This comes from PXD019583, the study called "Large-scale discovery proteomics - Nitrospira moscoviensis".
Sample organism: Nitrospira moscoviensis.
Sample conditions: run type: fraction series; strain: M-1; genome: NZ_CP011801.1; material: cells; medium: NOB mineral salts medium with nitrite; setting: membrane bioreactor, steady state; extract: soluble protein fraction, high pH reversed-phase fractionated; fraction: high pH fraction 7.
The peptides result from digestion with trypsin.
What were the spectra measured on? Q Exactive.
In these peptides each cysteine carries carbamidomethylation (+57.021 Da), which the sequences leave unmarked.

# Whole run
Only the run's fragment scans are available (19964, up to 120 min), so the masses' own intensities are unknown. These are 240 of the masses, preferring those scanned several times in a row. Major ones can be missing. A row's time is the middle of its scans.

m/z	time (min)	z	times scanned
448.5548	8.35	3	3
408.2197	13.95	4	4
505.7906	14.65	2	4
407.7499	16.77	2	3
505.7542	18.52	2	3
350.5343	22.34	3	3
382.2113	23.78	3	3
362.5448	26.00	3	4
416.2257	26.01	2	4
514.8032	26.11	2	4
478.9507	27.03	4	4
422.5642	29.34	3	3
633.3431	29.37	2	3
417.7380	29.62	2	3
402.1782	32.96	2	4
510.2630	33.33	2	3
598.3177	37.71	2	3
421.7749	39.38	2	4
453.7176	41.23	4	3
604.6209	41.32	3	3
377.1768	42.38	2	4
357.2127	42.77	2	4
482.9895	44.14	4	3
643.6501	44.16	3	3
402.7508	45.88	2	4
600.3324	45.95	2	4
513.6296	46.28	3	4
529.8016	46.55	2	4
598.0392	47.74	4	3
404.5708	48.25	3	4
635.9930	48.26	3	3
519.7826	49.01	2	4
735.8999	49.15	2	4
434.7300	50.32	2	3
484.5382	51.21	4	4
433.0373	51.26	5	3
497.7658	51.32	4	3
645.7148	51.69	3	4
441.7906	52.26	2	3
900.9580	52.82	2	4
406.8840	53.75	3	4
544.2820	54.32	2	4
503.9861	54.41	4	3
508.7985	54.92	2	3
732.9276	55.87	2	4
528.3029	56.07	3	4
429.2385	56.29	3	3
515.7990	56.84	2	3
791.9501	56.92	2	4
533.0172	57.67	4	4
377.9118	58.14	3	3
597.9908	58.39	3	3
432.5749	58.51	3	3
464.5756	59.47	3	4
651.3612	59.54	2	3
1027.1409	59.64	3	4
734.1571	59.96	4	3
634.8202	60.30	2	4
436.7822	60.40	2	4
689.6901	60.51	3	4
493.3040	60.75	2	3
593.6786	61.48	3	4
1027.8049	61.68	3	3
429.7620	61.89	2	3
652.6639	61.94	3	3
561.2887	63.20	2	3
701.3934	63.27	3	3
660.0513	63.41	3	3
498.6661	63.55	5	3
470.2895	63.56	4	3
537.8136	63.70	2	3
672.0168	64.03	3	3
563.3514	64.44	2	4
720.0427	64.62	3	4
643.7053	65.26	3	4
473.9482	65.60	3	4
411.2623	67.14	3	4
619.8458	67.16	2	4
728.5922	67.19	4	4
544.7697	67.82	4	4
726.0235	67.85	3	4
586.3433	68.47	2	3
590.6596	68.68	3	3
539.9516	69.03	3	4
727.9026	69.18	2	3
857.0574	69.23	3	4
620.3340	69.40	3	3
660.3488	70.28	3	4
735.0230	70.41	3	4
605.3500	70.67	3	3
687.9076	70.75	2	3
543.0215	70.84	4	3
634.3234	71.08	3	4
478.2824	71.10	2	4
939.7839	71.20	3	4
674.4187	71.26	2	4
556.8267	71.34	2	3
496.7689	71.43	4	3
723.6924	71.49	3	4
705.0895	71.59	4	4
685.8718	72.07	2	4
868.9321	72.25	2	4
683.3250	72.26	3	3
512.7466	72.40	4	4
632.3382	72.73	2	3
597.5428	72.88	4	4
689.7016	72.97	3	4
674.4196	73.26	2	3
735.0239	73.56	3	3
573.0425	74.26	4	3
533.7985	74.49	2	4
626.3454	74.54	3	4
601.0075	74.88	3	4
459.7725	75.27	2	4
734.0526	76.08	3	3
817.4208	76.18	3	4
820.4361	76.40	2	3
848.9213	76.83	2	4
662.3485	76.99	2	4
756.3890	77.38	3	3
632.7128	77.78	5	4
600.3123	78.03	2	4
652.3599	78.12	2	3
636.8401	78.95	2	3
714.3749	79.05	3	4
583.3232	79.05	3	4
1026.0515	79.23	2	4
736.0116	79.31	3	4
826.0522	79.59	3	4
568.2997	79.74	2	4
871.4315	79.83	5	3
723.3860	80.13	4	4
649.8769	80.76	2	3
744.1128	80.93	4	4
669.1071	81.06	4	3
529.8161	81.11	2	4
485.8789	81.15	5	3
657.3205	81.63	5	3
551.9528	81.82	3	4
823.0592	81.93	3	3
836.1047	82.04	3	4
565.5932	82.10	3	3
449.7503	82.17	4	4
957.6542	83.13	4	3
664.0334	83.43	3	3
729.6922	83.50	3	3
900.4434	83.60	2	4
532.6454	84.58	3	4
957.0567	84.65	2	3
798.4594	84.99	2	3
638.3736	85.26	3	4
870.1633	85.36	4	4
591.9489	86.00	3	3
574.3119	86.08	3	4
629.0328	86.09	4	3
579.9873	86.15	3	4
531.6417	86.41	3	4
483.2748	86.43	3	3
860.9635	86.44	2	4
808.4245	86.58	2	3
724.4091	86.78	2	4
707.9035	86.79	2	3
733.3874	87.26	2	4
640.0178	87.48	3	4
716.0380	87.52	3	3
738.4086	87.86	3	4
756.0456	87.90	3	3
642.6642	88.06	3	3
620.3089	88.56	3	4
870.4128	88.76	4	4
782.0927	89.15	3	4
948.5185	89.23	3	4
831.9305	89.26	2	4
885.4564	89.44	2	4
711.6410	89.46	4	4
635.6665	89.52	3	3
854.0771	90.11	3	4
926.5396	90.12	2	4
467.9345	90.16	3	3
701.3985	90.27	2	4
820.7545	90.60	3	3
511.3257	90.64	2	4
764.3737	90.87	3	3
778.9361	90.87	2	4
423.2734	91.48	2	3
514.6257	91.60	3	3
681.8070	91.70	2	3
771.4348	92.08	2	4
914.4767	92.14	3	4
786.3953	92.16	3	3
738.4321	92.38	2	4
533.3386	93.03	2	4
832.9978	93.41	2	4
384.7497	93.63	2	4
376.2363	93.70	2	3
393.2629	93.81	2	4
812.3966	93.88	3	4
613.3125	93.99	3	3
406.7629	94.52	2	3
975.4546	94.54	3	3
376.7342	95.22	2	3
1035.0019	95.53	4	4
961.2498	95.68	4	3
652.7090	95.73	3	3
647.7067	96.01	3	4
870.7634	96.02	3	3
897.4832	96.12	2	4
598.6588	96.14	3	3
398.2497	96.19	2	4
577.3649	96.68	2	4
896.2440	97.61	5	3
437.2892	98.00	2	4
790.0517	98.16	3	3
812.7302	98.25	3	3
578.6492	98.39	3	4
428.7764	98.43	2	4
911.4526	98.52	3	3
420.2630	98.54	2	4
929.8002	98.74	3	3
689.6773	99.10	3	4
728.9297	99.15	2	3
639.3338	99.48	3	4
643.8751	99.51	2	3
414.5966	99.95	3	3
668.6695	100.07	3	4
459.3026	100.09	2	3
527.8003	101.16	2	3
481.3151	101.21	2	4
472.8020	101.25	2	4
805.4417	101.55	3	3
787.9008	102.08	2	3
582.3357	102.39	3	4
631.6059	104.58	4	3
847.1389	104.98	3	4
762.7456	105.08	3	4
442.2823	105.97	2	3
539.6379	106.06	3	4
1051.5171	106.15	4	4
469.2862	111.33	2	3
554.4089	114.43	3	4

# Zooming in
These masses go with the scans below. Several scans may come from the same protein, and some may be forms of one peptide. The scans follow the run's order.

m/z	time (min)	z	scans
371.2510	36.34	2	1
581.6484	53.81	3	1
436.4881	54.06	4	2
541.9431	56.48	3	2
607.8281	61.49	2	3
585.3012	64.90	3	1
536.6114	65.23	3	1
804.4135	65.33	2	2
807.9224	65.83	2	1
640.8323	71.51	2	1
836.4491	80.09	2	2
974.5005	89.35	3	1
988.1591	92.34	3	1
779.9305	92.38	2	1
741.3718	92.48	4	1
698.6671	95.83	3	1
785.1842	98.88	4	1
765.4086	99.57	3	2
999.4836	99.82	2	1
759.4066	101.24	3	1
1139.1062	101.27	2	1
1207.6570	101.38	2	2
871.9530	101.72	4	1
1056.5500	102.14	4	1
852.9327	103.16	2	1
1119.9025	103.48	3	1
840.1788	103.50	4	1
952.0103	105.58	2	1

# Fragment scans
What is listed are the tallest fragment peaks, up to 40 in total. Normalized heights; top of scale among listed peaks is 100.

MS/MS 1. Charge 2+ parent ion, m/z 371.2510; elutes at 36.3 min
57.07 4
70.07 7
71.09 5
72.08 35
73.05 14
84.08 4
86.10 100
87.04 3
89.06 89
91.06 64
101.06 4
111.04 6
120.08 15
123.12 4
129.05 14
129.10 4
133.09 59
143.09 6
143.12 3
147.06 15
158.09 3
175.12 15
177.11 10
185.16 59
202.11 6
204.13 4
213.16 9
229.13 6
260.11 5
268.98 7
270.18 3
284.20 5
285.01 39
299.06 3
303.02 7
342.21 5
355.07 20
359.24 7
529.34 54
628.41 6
Ions assigned:
ion	m/z
immonium V	72.08
immonium L/I	86.10
y1-17	158.09
y1	175.12
a2	185.16
b2	213.16
y2-17	229.13
b3	270.18
GIL internal	284.20
y3-17	342.21
y3	359.24
y5	529.34
y6	628.41
Peptide call: LVGILAR
Estimated confidence: firm, 99%
Source protein: CBS domain-containing protein (NITMOv2_3858, A0A0K2GH08)

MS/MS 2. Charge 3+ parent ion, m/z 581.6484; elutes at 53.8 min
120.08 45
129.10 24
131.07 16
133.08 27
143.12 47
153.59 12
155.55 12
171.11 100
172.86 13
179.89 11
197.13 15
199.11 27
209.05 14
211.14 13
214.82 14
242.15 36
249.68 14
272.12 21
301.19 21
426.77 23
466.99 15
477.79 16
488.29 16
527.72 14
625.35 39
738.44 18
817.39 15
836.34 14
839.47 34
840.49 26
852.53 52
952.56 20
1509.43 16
Ions assigned:
ion	m/z
immonium F	120.08
y1-18	129.10
a2	143.12
b2	171.11
b3	242.15
GVD internal	272.12
y4	488.29
y5	625.35
y6	738.44
y8	952.56
Peptide call: VAAMGVDFLTIHANRK
Estimated confidence: good, 90%
Source protein: Orotidine 5'-phosphate decarboxylase (pyrF, A0A0K2GJ42)

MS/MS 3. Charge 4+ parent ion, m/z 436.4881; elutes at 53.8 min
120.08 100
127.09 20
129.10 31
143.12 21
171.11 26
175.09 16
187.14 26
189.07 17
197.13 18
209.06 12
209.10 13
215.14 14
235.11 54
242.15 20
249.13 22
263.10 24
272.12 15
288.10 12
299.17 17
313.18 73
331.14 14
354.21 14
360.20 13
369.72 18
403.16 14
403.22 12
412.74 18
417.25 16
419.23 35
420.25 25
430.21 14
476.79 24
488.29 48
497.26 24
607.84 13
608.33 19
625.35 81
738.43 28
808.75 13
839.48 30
The same neutral mass as scan 2, in a different charge state and at about the same time. Shared peaks include scan 2's b2, b3, y4, y5 and y6.
Ions assigned:
ion	m/z
immonium F	120.08
y1-18	129.10
a2	143.12
b2	171.11
LT-28 internal	187.14
MG internal	189.07
LT-18 internal	197.13
HA internal	209.10
LT internal	215.14
DF-28 internal	235.11
b3	242.15
DF internal	263.10
GVD internal	272.12
y5(2+)	313.18
AAMG internal	331.14
y6(2+)	369.72
MGVD internal	403.16
y3	417.25
y7(2+)	420.25
b5	430.21
y8(2+)	476.79
y4	488.29
y10(2+)	607.84
y5-17	608.33
y5	625.35
y6	738.43
y7	839.48
Peptide call: VAAMGVDFLTIHANRK
Estimated confidence: firm, 99%
Source protein: Orotidine 5'-phosphate decarboxylase (pyrF, A0A0K2GJ42)

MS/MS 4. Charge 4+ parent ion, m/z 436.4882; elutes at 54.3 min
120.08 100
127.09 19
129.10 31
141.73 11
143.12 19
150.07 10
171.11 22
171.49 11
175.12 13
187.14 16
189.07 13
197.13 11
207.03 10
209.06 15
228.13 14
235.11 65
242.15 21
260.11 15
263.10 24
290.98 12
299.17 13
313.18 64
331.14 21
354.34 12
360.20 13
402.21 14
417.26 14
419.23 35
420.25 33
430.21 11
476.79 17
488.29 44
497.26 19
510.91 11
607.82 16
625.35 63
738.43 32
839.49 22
The same neutral mass as scan 2, in a different charge state and at about the same time. Shared peaks include that scan's b2, b3, y4, y5 and y6.
Ions assigned:
ion	m/z
immonium F	120.08
y1-18	129.10
a2	143.12
b2	171.11
MG internal	189.07
DF-28 internal	235.11
b3	242.15
AMG internal	260.11
DF internal	263.10
y5(2+)	313.18
AAMG internal	331.14
a5	402.21
y3	417.26
y7(2+)	420.25
b5	430.21
y8(2+)	476.79
y4	488.29
y10(2+)	607.82
y5	625.35
y6	738.43
y7	839.49
Peptide call: VAAMGVDFLTIHANRK
Estimated confidence: firm, 99%
Source protein: Orotidine 5'-phosphate decarboxylase (pyrF, A0A0K2GJ42)

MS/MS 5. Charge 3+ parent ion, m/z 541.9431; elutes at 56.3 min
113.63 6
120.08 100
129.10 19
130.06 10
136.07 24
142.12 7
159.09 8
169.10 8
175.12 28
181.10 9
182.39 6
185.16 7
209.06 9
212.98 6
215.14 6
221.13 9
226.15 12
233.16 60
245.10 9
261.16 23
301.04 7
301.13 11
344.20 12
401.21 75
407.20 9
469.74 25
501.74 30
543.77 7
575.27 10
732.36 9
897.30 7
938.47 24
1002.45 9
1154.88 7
Ions assigned:
ion	m/z
immonium F	120.08
y1	175.12
LT internal	215.14
a2	233.16
PM[Oxidation] internal	245.10
b2	261.16
y3	401.21
y8-64(2+)	469.74
y8(2+)	501.74
y9(2+)	575.27
y8-64	938.47
Peptide call: LFLTFPM[Oxidation]NKDPER
Estimated confidence: good, 90%
Source protein: Precorrin-2 C(20)-methyltransferase (cobI, A0A0K2GAM2)

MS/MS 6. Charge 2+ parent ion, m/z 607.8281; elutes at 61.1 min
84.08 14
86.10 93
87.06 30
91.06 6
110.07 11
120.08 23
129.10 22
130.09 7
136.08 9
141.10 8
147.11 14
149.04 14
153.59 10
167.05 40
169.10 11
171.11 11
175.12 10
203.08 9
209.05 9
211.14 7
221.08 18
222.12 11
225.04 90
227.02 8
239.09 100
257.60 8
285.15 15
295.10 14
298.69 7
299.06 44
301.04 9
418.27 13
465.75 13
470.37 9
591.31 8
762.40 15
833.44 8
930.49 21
Ions assigned:
ion	m/z
immonium K-17	84.08
immonium L/I	86.10
immonium N	87.06
y1-18	129.10
y1-17	130.09
y1	147.11
b2	171.11
b3	285.15
y4	418.27
y9(2+)	465.75
y7	762.40
y8	833.44
y9	930.49
Peptide call: IGNPASWASALK
Estimated confidence: firm, 99%
Source protein: Threonine synthase (thrC, A0A0K2GIS5)

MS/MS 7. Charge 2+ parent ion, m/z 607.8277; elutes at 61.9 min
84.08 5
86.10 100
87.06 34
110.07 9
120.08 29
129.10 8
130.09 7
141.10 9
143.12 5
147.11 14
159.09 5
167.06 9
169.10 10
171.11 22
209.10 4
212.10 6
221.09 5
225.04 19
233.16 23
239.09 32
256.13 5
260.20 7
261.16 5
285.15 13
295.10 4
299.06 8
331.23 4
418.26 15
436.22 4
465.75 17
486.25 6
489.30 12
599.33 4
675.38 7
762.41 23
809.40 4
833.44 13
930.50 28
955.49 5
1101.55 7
The same precursor as scan 6. Recurring here: scan 6's b2, b3, y1, y4, y7, y8, y9 and y9(2+).
Ions assigned:
ion	m/z
immonium K-17	84.08
immonium L/I	86.10
immonium N	87.06
y1-18	129.10
y1-17	130.09
PA-28 internal	141.10
a2	143.12
y1	147.11
immonium W	159.09
PA internal	169.10
b2	171.11
NP internal	212.10
PAS internal	256.13
y2	260.20
b3	285.15
y3	331.23
y4	418.26
b5-17	436.22
y9(2+)	465.75
y5	489.30
y6	675.38
y7	762.41
y8	833.44
y9	930.50
Peptide call: IGNPASWASALK
Estimated confidence: firm, 99%
Source protein: Threonine synthase (thrC, A0A0K2GIS5)

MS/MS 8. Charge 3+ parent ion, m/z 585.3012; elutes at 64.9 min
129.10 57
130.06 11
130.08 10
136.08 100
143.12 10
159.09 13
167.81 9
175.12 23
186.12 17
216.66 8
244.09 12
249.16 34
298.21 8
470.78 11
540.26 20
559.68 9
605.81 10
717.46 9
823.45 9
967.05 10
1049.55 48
Ions assigned:
ion	m/z
immonium Y	136.08
y1	175.12
GK internal	186.12
DQ internal	244.09
a2	249.16
y4	540.26
y7	823.45
y9	1049.55
Peptide call: YLDQGKPEGLIMFSR
Estimated confidence: good, 90%
Source protein: Glutathionylspermidine synthase pre-ATP-grasp-like domain-containing protein (NITMOv2_4077, A0A0K2GHR0)

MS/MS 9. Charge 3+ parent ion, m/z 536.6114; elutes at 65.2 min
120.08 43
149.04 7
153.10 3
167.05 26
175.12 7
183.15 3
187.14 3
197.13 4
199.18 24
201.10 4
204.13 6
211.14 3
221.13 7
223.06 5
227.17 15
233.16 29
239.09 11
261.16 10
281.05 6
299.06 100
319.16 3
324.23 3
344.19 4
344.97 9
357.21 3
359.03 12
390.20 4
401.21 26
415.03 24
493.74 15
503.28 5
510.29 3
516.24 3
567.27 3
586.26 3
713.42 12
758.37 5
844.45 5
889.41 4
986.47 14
Relative to scan 5, the neutral mass is about 16.00 Da lighter. The peaks in common include that scan's b2, y1 and y3. Moved by the same mass, divided by the ion's charge: that scan's y8(2+) to 493.74, y9(2+) to 567.27.
Ions assigned:
ion	m/z
immonium F	120.08
y1	175.12
a2	233.16
b2	261.16
y3	401.21
y8(2+)	493.74
y4	516.24
y9(2+)	567.27
PMNKD internal	586.26
y6	758.37
y7	889.41
y8	986.47
Peptide call: LFLTFPMNKDPER
Estimated confidence: firm, 99%
Source protein: Precorrin-2 C(20)-methyltransferase (cobI, A0A0K2GAM2)
Probable second peptide in the scan: LIMPLLADGK, 2+, precursor 535.82. Ions: y2 204.13, b2 227.17, y3 319.16, y4 390.20, y5 503.28, y7 713.42, y8 844.45

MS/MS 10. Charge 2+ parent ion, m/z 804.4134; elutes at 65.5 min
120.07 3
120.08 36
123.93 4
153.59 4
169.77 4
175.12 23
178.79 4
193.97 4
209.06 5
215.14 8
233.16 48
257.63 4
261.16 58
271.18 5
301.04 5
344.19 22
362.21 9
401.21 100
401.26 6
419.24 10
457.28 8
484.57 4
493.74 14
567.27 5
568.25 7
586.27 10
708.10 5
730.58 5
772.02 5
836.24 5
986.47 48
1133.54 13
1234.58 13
The same neutral mass as scan 9, at another charge and at about the same time. Shared peaks include that scan's b2, y1, y3, y8, y8(2+) and y9(2+).
Ions assigned:
ion	m/z
immonium F	120.08
y1	175.12
LT internal	215.14
a2	233.16
b2	261.16
FLT-18 internal	344.19
FLT internal	362.21
y3	401.21
b4-18	457.28
y8(2+)	493.74
y9(2+)	567.27
PMNKD internal	586.27
y8	986.47
y9	1133.54
y10	1234.58
Peptide call: LFLTFPMNKDPER
Estimated confidence: firm, 99%
Source protein: Precorrin-2 C(20)-methyltransferase (cobI, A0A0K2GAM2)

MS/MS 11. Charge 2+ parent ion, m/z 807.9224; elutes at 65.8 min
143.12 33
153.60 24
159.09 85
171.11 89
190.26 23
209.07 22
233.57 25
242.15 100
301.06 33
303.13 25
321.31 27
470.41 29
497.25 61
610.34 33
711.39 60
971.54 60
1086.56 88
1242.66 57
Compared with scan 3, this peptide measures about 128.09 Da lighter. The peaks in common include that scan's b2 and b3. Moved by the same mass: that scan's y5 to 497.25 (y4 here), y6 to 610.34 (y5 here), y7 to 711.39 (y6 here).
Ions assigned:
ion	m/z
a2	143.12
b2	171.11
b3	242.15
y4	497.25
y5	610.34
y6	711.39
y8	971.54
y9	1086.56
y11	1242.66
Peptide call: VAAMGVDFLTIHANR
Estimated confidence: firm, 99%
Source protein: Orotidine 5'-phosphate decarboxylase (pyrF, A0A0K2GJ42)

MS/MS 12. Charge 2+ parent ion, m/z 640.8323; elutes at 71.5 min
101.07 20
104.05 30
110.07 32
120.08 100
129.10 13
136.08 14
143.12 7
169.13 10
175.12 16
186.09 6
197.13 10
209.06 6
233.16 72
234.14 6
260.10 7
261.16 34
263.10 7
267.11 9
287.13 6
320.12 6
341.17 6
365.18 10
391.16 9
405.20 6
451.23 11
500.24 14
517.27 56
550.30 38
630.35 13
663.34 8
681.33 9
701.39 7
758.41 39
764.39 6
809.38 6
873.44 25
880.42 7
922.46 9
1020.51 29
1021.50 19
Ions assigned:
ion	m/z
immonium F	120.08
y1	175.12
a2	233.16
b2	261.16
FD internal	263.10
FDGA internal	391.16
y5-17	500.24
y5	517.27
y6	630.35
y7	701.39
y8	758.41
b7	764.39
y9	873.44
y10	1020.51
Peptide call: FLFDGAIPTGSR
Estimated confidence: firm, 99%
Source protein: Glycosyl transferase family 28 C-terminal domain-containing protein (NITMOv2_2449, A0A0K2GE32)

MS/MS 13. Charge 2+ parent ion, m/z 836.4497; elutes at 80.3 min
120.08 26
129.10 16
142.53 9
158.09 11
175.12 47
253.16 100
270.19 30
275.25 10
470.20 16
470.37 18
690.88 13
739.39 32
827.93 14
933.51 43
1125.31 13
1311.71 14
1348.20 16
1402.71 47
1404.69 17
Ions assigned:
ion	m/z
immonium F	120.08
y1-17	158.09
y1	175.12
b2-17	253.16
b2	270.19
PAWD internal	470.20
b6	739.39
precursor-17(2+)	827.93
y9	933.51
b12	1311.71
y13	1402.71
Peptide call: LRPAWDVAFAAIGER
Estimated confidence: good, 90%
Source protein: Precorrin-2 C(20)-methyltransferase (cobI, A0A0K2GAM2)

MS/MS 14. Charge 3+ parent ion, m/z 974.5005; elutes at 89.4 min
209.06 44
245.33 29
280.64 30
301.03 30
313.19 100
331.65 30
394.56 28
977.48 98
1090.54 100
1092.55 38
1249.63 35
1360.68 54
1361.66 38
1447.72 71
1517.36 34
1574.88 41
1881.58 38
Ions assigned:
ion	m/z
b3	313.19
y8	977.48
y9	1090.54
y12	1360.68
y13	1447.72
Peptide call: QAIPNGCHTGVLLISGNVLSEEVQMVR
Estimated confidence: tentative, 60%
Source protein: Response regulatory domain-containing protein (NITMOv2_3912, A0A0K2GH57), if the peptide is right

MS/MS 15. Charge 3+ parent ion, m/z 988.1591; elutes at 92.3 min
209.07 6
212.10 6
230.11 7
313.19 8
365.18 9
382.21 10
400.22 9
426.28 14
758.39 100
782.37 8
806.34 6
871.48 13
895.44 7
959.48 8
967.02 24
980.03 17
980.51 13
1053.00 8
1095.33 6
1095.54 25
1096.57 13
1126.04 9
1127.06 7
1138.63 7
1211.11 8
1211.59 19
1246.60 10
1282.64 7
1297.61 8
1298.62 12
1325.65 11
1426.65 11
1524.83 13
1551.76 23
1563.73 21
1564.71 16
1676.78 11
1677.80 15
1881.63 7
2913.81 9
Ions assigned:
ion	m/z
SAA-18 internal	212.10
SAA internal	230.11
b3	313.19
b4-18	382.21
b4	400.22
y7	758.39
y14(2+)	782.37
y8	871.48
y16(2+)	895.44
y17(2+)	959.48
y20(2+)	1126.04
y22(2+)	1211.11
y23(2+)	1246.60
y12	1297.61
y12 M+1	1298.62
y25(2+)	1325.65
y13	1426.65
y14	1563.73
y15	1676.78
y15 M+1	1677.80
Peptide call: AQLSAAGLFADQILHESDSHIPAGATWR
Estimated confidence: good, 90%
Source protein: Glutathionylspermidine synthase pre-ATP-grasp-like domain-containing protein (NITMOv2_4077, A0A0K2GHR0)

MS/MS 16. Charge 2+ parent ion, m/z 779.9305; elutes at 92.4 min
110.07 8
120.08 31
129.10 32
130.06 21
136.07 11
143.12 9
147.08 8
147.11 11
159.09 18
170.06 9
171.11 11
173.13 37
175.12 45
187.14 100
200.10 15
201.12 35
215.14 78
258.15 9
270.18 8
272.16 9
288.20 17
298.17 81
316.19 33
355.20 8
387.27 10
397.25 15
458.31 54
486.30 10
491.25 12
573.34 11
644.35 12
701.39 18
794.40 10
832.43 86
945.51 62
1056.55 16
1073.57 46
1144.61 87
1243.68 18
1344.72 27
Ions assigned:
ion	m/z
VA-28 internal	143.12
VA internal	171.11
TV-28 internal	173.13
y1	175.12
a2	187.14
AQ internal	200.10
TV internal	201.12
b2	215.14
TVA internal	272.16
y2	288.20
b3-18	298.17
b3	316.19
y3	387.27
b4-18	397.25
y4	458.31
y5	573.34
y6	701.39
y7	832.43
y8	945.51
y9-17	1056.55
y9	1073.57
y10	1144.61
y11	1243.68
y12	1344.72
Peptide call: TLTVAQLMQDAVIR
Estimated confidence: firm, 99%
Source protein: CBS domain-containing protein (NITMOv2_3858, A0A0K2GH08)

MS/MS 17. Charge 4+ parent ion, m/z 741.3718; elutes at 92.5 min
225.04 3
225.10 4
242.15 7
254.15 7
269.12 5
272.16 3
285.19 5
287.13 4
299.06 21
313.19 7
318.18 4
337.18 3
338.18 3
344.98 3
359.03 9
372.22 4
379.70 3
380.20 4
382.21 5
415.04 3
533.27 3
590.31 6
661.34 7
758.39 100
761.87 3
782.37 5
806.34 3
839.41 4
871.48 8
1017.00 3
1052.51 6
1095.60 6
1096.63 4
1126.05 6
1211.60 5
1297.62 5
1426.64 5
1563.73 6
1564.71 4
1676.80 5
The same neutral mass as scan 15, in a different charge state and at about the same time. The peaks in common include that scan's b3, y7, y8, y12, y14, y14(2+), y15 and y20(2+).
Ions assigned:
ion	m/z
SH internal	225.10
QL internal	242.15
LSA-18 internal	254.15
LSA internal	272.16
a3	285.19
SAAG internal	287.13
b3	313.19
GLF internal	318.18
SHI internal	338.18
y7(2+)	379.70
b4-18	382.21
y4	533.27
y5	590.31
y6	661.34
y7	758.39
y14(2+)	782.37
y8	871.48
y18(2+)	1017.00
y19(2+)	1052.51
y20(2+)	1126.05
y12	1297.62
y14	1563.73
y15	1676.80
Peptide call: AQLSAAGLFADQILHESDSHIPAGATWR
Estimated confidence: good, 90%
Source protein: Glutathionylspermidine synthase pre-ATP-grasp-like domain-containing protein (NITMOv2_4077, A0A0K2GHR0)

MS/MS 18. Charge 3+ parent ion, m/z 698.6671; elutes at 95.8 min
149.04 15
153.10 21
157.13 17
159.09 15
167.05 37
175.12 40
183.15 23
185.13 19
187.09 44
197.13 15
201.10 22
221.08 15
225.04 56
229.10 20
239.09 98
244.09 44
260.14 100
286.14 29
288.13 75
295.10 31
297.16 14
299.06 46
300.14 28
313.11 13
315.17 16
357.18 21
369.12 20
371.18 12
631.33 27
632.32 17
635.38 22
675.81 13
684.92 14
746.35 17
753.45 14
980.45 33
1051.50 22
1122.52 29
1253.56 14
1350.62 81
Ions assigned:
ion	m/z
immonium W	159.09
y1	175.12
GDA internal	244.09
a2	260.14
LGD internal	286.14
b2	288.13
PMA internal	300.14
LGDA internal	357.18
PMAA internal	371.18
y5	631.33
y12(2+)	675.81
y6	746.35
y8	980.45
y9	1051.50
y10	1122.52
y11	1253.56
y12	1350.62
Peptide call: TWLGDAVPMAASFDTAFHR picked at isotope +1
Estimated confidence: firm, 99%
Source protein: Acetate kinase (ackA, A0A0K2GDC4)

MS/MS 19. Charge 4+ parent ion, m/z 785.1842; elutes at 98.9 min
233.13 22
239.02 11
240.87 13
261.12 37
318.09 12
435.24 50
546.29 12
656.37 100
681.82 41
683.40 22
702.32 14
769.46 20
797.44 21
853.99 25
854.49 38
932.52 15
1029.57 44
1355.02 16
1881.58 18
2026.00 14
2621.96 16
Ions assigned:
ion	m/z
PY-28 internal	233.13
PY internal	261.12
y6	656.37
b7	683.40
y7	769.46
b15(2+)	797.44
b16(2+)	853.99
b16(2+) M+1	854.49
y8	932.52
y9	1029.57
Peptide call: IKAEAAVMQAIRPDVILADTPYLPLEAAR picked at isotope +2
Estimated confidence: good, 90%
Source protein: Glycosyl transferase family 28 C-terminal domain-containing protein (NITMOv2_2449, A0A0K2GE32)

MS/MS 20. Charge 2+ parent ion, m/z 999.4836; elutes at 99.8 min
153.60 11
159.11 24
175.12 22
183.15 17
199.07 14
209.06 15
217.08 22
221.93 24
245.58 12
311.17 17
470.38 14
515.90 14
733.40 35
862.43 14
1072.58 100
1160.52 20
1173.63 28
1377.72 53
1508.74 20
Ions assigned:
ion	m/z
a2	159.11
y1	175.12
DT-18 internal	199.07
DT internal	217.08
y7	733.40
y8	862.43
y10	1072.58
y11	1173.63
y13	1377.72
y14	1508.74
Peptide call: SVDTSMGFTPLEGLVMGTR
Estimated confidence: good, 90%
Source protein: Acetate kinase (ackA, A0A0K2GDC4)

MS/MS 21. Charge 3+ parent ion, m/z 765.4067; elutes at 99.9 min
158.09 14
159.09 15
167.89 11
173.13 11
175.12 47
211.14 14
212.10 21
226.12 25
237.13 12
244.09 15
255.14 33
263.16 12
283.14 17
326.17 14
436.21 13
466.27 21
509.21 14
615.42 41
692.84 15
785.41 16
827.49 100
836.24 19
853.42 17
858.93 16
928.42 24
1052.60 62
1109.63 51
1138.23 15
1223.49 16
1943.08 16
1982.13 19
Ions assigned:
ion	m/z
y1-17	158.09
y1	175.12
GPG internal	212.10
PGA internal	226.12
GPGA internal	283.14
y5	615.42
y7	827.49
b8	928.42
y10	1052.60
y11	1109.63
Peptide call: M[Oxidation]NYGILYGVGVGPGAPDLITLR picked at isotope +2
Estimated confidence: good, 90%
Source protein: Precorrin-2 C(20)-methyltransferase (cobI, A0A0K2GAM2)

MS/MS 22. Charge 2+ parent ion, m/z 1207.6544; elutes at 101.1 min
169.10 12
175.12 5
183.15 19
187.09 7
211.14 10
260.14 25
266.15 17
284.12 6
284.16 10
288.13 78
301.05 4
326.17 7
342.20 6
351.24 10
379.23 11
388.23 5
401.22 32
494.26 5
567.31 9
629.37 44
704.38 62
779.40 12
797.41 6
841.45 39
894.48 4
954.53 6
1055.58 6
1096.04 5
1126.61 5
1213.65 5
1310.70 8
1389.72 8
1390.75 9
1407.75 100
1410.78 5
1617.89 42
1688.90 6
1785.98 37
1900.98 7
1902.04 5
Ions assigned:
ion	m/z
PA internal	169.10
y1	175.12
PI-28 internal	183.15
PI internal	211.14
a2	260.14
PAP internal	266.15
DPA internal	284.12
b2	288.13
LDP internal	326.17
LLD internal	342.20
PAPI internal	379.23
y4	388.23
b3	401.22
PPSATI internal	567.31
y6	629.37
y14(2+)	704.38
b7-18	779.40
b7	797.41
y8	841.45
y9	954.53
y10	1055.58
y11	1126.61
y12	1213.65
y13	1310.70
y14	1407.75
y16	1617.89
y17	1688.90
y18	1785.98
y19	1900.98
Peptide call: TWLLDPAPIPPSATIPDLQVGGR
Estimated confidence: firm, 99%
Source protein: Glutathionylspermidine synthase pre-ATP-grasp-like domain-containing protein (NITMOv2_4077, A0A0K2GHR0)

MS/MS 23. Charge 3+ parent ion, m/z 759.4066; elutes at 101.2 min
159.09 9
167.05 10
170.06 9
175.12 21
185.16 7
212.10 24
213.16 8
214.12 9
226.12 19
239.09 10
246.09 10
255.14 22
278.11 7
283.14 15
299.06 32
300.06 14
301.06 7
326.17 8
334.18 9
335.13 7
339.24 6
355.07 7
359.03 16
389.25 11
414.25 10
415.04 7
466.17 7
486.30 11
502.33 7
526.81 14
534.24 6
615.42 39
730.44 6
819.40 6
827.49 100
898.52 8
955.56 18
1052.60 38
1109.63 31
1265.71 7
Ions assigned:
ion	m/z
y1	175.12
GPG internal	212.10
GVG internal	214.12
PGA internal	226.12
b2	246.09
NY internal	278.11
GPGA internal	283.14
PDL internal	326.17
YGI internal	334.18
NYG internal	335.13
y3	389.25
y7(2+)	414.25
b4	466.17
y4	502.33
y10(2+)	526.81
y5	615.42
y6	730.44
y7	827.49
y8	898.52
y9	955.56
y10	1052.60
y11	1109.63
y13	1265.71
Peptide call: MNYGILYGVGVGPGAPDLITLR
Estimated confidence: firm, 99%
Source protein: Precorrin-2 C(20)-methyltransferase (cobI, A0A0K2GAM2)

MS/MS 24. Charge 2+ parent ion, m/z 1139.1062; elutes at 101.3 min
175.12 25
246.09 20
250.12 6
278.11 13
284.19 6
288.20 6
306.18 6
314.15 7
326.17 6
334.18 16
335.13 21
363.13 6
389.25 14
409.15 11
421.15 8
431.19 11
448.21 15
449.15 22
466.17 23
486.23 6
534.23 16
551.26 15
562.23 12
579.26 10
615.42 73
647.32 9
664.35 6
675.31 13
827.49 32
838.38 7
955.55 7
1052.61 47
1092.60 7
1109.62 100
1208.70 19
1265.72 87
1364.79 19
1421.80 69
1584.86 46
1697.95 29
Ions assigned:
ion	m/z
y1	175.12
b2	246.09
NY-28 internal	250.12
NY internal	278.11
GIL internal	284.19
y2	288.20
PDL internal	326.17
YGI internal	334.18
NYG internal	335.13
y3	389.25
b3	409.15
b4-17	449.15
b4	466.17
a5	551.26
b5-17	562.23
b5	579.26
y5	615.42
b6-17	675.31
y7	827.49
b7-17	838.38
y9	955.55
y10	1052.61
y11-17	1092.60
y11	1109.62
y12	1208.70
y13	1265.72
y14	1364.79
y15	1421.80
y16	1584.86
y17	1697.95
Peptide call: MNYGILYGVGVGPGAPDLITLR picked at isotope +1
Estimated confidence: firm, 98%
Source protein: Precorrin-2 C(20)-methyltransferase (cobI, A0A0K2GAM2)

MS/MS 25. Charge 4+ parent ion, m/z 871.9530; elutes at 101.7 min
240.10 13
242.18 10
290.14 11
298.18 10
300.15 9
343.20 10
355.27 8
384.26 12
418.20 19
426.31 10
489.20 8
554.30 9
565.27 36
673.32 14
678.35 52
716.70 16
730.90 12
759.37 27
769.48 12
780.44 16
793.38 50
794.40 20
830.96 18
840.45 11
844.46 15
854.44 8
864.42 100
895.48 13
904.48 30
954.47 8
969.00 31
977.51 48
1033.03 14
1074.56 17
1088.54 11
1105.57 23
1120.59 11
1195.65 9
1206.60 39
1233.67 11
Ions assigned:
ion	m/z
b2	242.18
y2	290.14
IAD internal	300.15
QTL internal	343.20
b3	355.27
y3	418.20
b4	426.31
y4	565.27
y5	678.35
b14-18(2+)	730.90
b7	769.48
b15-18(2+)	780.44
y6	793.38
b16-18(2+)	830.96
y7	864.42
b17-18(2+)	895.48
b17(2+)	904.48
y16(2+)	954.47
b18(2+)	969.00
y8	977.51
b19(2+)	1033.03
b20-18(2+)	1074.56
y9-17	1088.54
y9	1105.57
b11	1195.65
y10	1206.60
Peptide call: KILATEIMSAHPVSVTEEQTLTQIADLFQDR
Estimated confidence: firm, 99%
Source protein: CBS domain-containing protein (NITMOv2_3858, A0A0K2GH08)

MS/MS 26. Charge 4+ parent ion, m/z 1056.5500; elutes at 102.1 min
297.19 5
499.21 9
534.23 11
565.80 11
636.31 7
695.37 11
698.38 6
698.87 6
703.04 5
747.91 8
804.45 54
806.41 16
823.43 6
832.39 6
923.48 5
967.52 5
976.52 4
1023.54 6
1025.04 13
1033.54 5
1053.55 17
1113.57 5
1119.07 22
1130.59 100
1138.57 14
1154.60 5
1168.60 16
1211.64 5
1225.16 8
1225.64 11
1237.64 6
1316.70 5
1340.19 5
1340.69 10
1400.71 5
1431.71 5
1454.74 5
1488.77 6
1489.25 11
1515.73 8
Ions assigned:
ion	m/z
PTQDG internal	499.21
b4	534.23
y12(2+)	565.80
y6	636.31
b12(2+)	698.38
b12(2+) M+1	698.87
b13(2+)	747.91
b14(2+)	804.45
y8	806.41
b17(2+)	967.52
y10	976.52
b18(2+)	1025.04
y11	1033.54
b19(2+)	1053.55
y12-17	1113.57
b20(2+)	1119.07
y12	1130.59
b21(2+)	1168.60
y13-18	1211.64
y14	1316.70
b24(2+)	1340.19
b24(2+) M+1	1340.69
b27-17(2+)	1489.25
Peptide call: FRDDLPAVIRPDVIPTQDGMVITELDSVPGGIGLTAAMSR
Estimated confidence: good, 90%
Source protein: Glutathionylspermidine synthase pre-ATP-grasp-like domain-containing protein (NITMOv2_4077, A0A0K2GHR0)

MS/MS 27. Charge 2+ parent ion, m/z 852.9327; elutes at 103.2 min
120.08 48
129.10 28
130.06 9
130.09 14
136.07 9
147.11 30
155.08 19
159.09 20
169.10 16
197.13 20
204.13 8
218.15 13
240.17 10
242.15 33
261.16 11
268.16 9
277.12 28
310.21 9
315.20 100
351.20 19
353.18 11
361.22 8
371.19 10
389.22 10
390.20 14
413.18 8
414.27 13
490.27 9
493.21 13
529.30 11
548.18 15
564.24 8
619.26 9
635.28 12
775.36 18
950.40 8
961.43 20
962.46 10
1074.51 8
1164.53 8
Ions assigned:
ion	m/z
immonium F	120.08
y1-18	129.10
y1-17	130.09
y1	147.11
immonium W	159.09
PA internal	169.10
VP internal	197.13
y2	218.15
b3	242.15
LF internal	261.16
VPA internal	268.16
FE internal	277.12
y3	315.20
a4	361.22
b4	389.22
LFE internal	390.20
y4	414.27
y5	529.30
WMDD internal	548.18
y7	775.36
Peptide call: AGLFELLWMDDVPAK
Estimated confidence: firm, 99%
Source protein: Transcription antitermination protein NusB (nusB, A0A0K2GAV3)

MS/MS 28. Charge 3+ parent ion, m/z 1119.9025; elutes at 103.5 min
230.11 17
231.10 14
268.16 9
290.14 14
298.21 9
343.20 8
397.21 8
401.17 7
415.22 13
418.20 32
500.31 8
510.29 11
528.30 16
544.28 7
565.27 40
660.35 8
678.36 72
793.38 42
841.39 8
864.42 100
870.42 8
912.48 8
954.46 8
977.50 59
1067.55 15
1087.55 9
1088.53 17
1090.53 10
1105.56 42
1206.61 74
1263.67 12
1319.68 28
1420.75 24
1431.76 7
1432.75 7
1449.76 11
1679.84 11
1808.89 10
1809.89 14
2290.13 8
Ions assigned:
ion	m/z
QT internal	230.11
TE internal	231.10
y2	290.14
b3	298.21
QTL internal	343.20
y3-17	401.17
LATE internal	415.22
y3	418.20
a5	500.31
b5-18	510.29
b5	528.30
y9-18(2+)	544.28
y4	565.27
y11(2+)	660.35
y5	678.36
y6	793.38
y7	864.42
b9-18	912.48
y16(2+)	954.46
y8	977.50
b10	1067.55
y9-18	1087.55
y9-17	1088.53
y9	1105.56
y10	1206.61
b12	1263.67
y11	1319.68
y12	1420.75
b14-18	1431.76
b14	1449.76
b16	1679.84
b17	1808.89
b17 M+1	1809.89
y20	2290.13
Peptide call: ILATEIMSAHPVSVTEEQTLTQIADLFQDR picked at isotope +1
Estimated confidence: firm, 99%
Source protein: CBS domain-containing protein (NITMOv2_3858, A0A0K2GH08)

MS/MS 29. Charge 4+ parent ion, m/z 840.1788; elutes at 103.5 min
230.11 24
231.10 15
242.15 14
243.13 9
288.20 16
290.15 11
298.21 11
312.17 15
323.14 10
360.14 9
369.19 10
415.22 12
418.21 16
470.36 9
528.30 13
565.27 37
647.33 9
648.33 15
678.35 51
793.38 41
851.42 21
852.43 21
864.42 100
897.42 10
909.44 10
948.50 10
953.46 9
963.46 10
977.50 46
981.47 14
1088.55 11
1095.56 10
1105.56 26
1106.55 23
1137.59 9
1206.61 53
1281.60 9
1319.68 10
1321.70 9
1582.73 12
Ions assigned:
ion	m/z
QT internal	230.11
TE internal	231.10
QI internal	242.15
EI internal	243.13
y2	290.15
b3	298.21
TEE internal	360.14
LATE internal	415.22
y3	418.21
b5	528.30
y4	565.27
y5	678.35
y6	793.38
y7	864.42
y8	977.50
y9-17	1088.55
y9	1105.56
y10	1206.61
y11	1319.68
Peptide call: ILATEIMSAHPVSVTEEQTLTQIADLFQDR picked at isotope +1
Estimated confidence: good, 90%
Source protein: CBS domain-containing protein (NITMOv2_3858, A0A0K2GH08)

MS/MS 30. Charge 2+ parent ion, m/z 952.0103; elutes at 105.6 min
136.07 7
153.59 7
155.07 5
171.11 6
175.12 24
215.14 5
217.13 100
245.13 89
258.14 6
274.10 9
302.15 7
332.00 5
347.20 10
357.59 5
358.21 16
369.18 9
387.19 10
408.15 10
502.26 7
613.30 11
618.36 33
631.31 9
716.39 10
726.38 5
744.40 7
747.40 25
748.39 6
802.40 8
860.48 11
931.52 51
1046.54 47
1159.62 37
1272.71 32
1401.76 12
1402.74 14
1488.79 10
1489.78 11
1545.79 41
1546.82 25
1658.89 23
Ions assigned:
ion	m/z
LG internal	171.11
y1	175.12
TL internal	215.14
a2	217.13
b2	245.13
LGS internal	258.14
GSE internal	274.10
y3	347.20
b3	358.21
LGSE internal	387.19
b5	502.26
b6-18	613.30
y6	618.36
b6	631.31
a7	716.39
b7-18	726.38
b7	744.40
y7	747.40
y8	860.48
y9	931.52
y10	1046.54
y11	1159.62
y12	1272.71
y13	1401.76
y14	1488.79
y15	1545.79
y16	1658.89
Peptide call: PFLGSELLDALEGTLTAR
Estimated confidence: firm, 99%
Source protein: Response regulatory domain-containing protein (NITMOv2_3912, A0A0K2GH57)

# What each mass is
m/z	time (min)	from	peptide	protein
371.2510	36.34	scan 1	LVGILAR	CBS domain-containing protein (A0A0K2GH08)
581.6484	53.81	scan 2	VAAMGVDFLTIHANRK	pyrF
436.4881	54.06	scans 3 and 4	VAAMGVDFLTIHANRK	pyrF
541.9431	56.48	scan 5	LFLTFPM[Oxidation]NKDPER	cobI
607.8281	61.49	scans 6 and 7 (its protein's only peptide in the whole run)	IGNPASWASALK	thrC (rests on one peptide)
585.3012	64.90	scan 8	YLDQGKPEGLIMFSR	Glutathionylspermidine synthase pre-ATP-grasp-like domain-containing protein (A0A0K2GHR0)
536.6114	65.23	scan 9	LFLTFPMNKDPER	cobI
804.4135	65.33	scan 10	LFLTFPMNKDPER	cobI
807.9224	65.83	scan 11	VAAMGVDFLTIHANR	pyrF
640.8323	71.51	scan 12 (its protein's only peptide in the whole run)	FLFDGAIPTGSR	Glycosyl transferase family 28 C-terminal domain-containing protein (A0A0K2GE32) (rests on one peptide)
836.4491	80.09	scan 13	LRPAWDVAFAAIGER	cobI
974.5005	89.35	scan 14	QAIPNGCHTGVLLISGNVLSEEVQMVR (uncertain)	Response regulatory domain-containing protein (A0A0K2GH57), if the peptide is right
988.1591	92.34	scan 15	AQLSAAGLFADQILHESDSHIPAGATWR	Glutathionylspermidine synthase pre-ATP-grasp-like domain-containing protein (A0A0K2GHR0)
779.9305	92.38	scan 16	TLTVAQLMQDAVIR	CBS domain-containing protein (A0A0K2GH08)
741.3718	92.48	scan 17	AQLSAAGLFADQILHESDSHIPAGATWR	Glutathionylspermidine synthase pre-ATP-grasp-like domain-containing protein (A0A0K2GHR0)
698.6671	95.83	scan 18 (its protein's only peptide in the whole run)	TWLGDAVPMAASFDTAFHR picked at isotope +1	ackA (rests on one peptide)
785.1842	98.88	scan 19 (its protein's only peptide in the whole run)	IKAEAAVMQAIRPDVILADTPYLPLEAAR picked at isotope +2	Glycosyl transferase family 28 C-terminal domain-containing protein (A0A0K2GE32) (rests on one peptide)
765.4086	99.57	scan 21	M[Oxidation]NYGILYGVGVGPGAPDLITLR picked at isotope +2	cobI
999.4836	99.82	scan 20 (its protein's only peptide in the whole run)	SVDTSMGFTPLEGLVMGTR	ackA (rests on one peptide)
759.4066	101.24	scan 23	MNYGILYGVGVGPGAPDLITLR	cobI
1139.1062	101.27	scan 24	MNYGILYGVGVGPGAPDLITLR picked at isotope +1	cobI
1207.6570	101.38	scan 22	TWLLDPAPIPPSATIPDLQVGGR	Glutathionylspermidine synthase pre-ATP-grasp-like domain-containing protein (A0A0K2GHR0)
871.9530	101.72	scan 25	KILATEIMSAHPVSVTEEQTLTQIADLFQDR	CBS domain-containing protein (A0A0K2GH08)
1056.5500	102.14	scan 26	FRDDLPAVIRPDVIPTQDGMVITELDSVPGGIGLTAAMSR	Glutathionylspermidine synthase pre-ATP-grasp-like domain-containing protein (A0A0K2GHR0)
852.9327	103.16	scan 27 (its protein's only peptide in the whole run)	AGLFELLWMDDVPAK	nusB (rests on one peptide)
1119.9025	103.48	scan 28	ILATEIMSAHPVSVTEEQTLTQIADLFQDR picked at isotope +1	CBS domain-containing protein (A0A0K2GH08)
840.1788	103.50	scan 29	ILATEIMSAHPVSVTEEQTLTQIADLFQDR picked at isotope +1	CBS domain-containing protein (A0A0K2GH08)
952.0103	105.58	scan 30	PFLGSELLDALEGTLTAR	Response regulatory domain-containing protein (A0A0K2GH57)

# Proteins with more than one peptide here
- Scans 1, 16, 25, 28 and 29: 4 peptides of CBS domain-containing protein (NITMOv2_3858, A0A0K2GH08). These scans cover residues 15-28, 80-110 and 123-129 of its 144 residues.
- Scans 2, 3, 4 and 11: 2 peptides of Orotidine 5'-phosphate decarboxylase (pyrF, A0A0K2GJ42). These scans cover residues 81-96 of its 238 residues.
- Scans 5, 9, 10, 13, 21, 23 and 24: 3 peptides of Precorrin-2 C(20)-methyltransferase (cobI, A0A0K2GAM2). These scans cover residues 1-22 and 63-90 of its 260 residues.
- Scans 8, 15, 17, 22 and 26: 4 peptides of Glutathionylspermidine synthase pre-ATP-grasp-like domain-containing protein (NITMOv2_4077, A0A0K2GHR0). These scans cover residues 25-52, 101-115, 119-158 and 331-353 of its 491 residues.
- Scans 12 and 19: 2 peptides of Glycosyl transferase family 28 C-terminal domain-containing protein (NITMOv2_2449, A0A0K2GE32). These scans cover residues 93-121 and 237-248 of its 362 residues.
- Scans 18 and 20: 2 peptides of Acetate kinase (ackA, A0A0K2GDC4). These scans cover residues 131-149 and 219-237 of its 401 residues.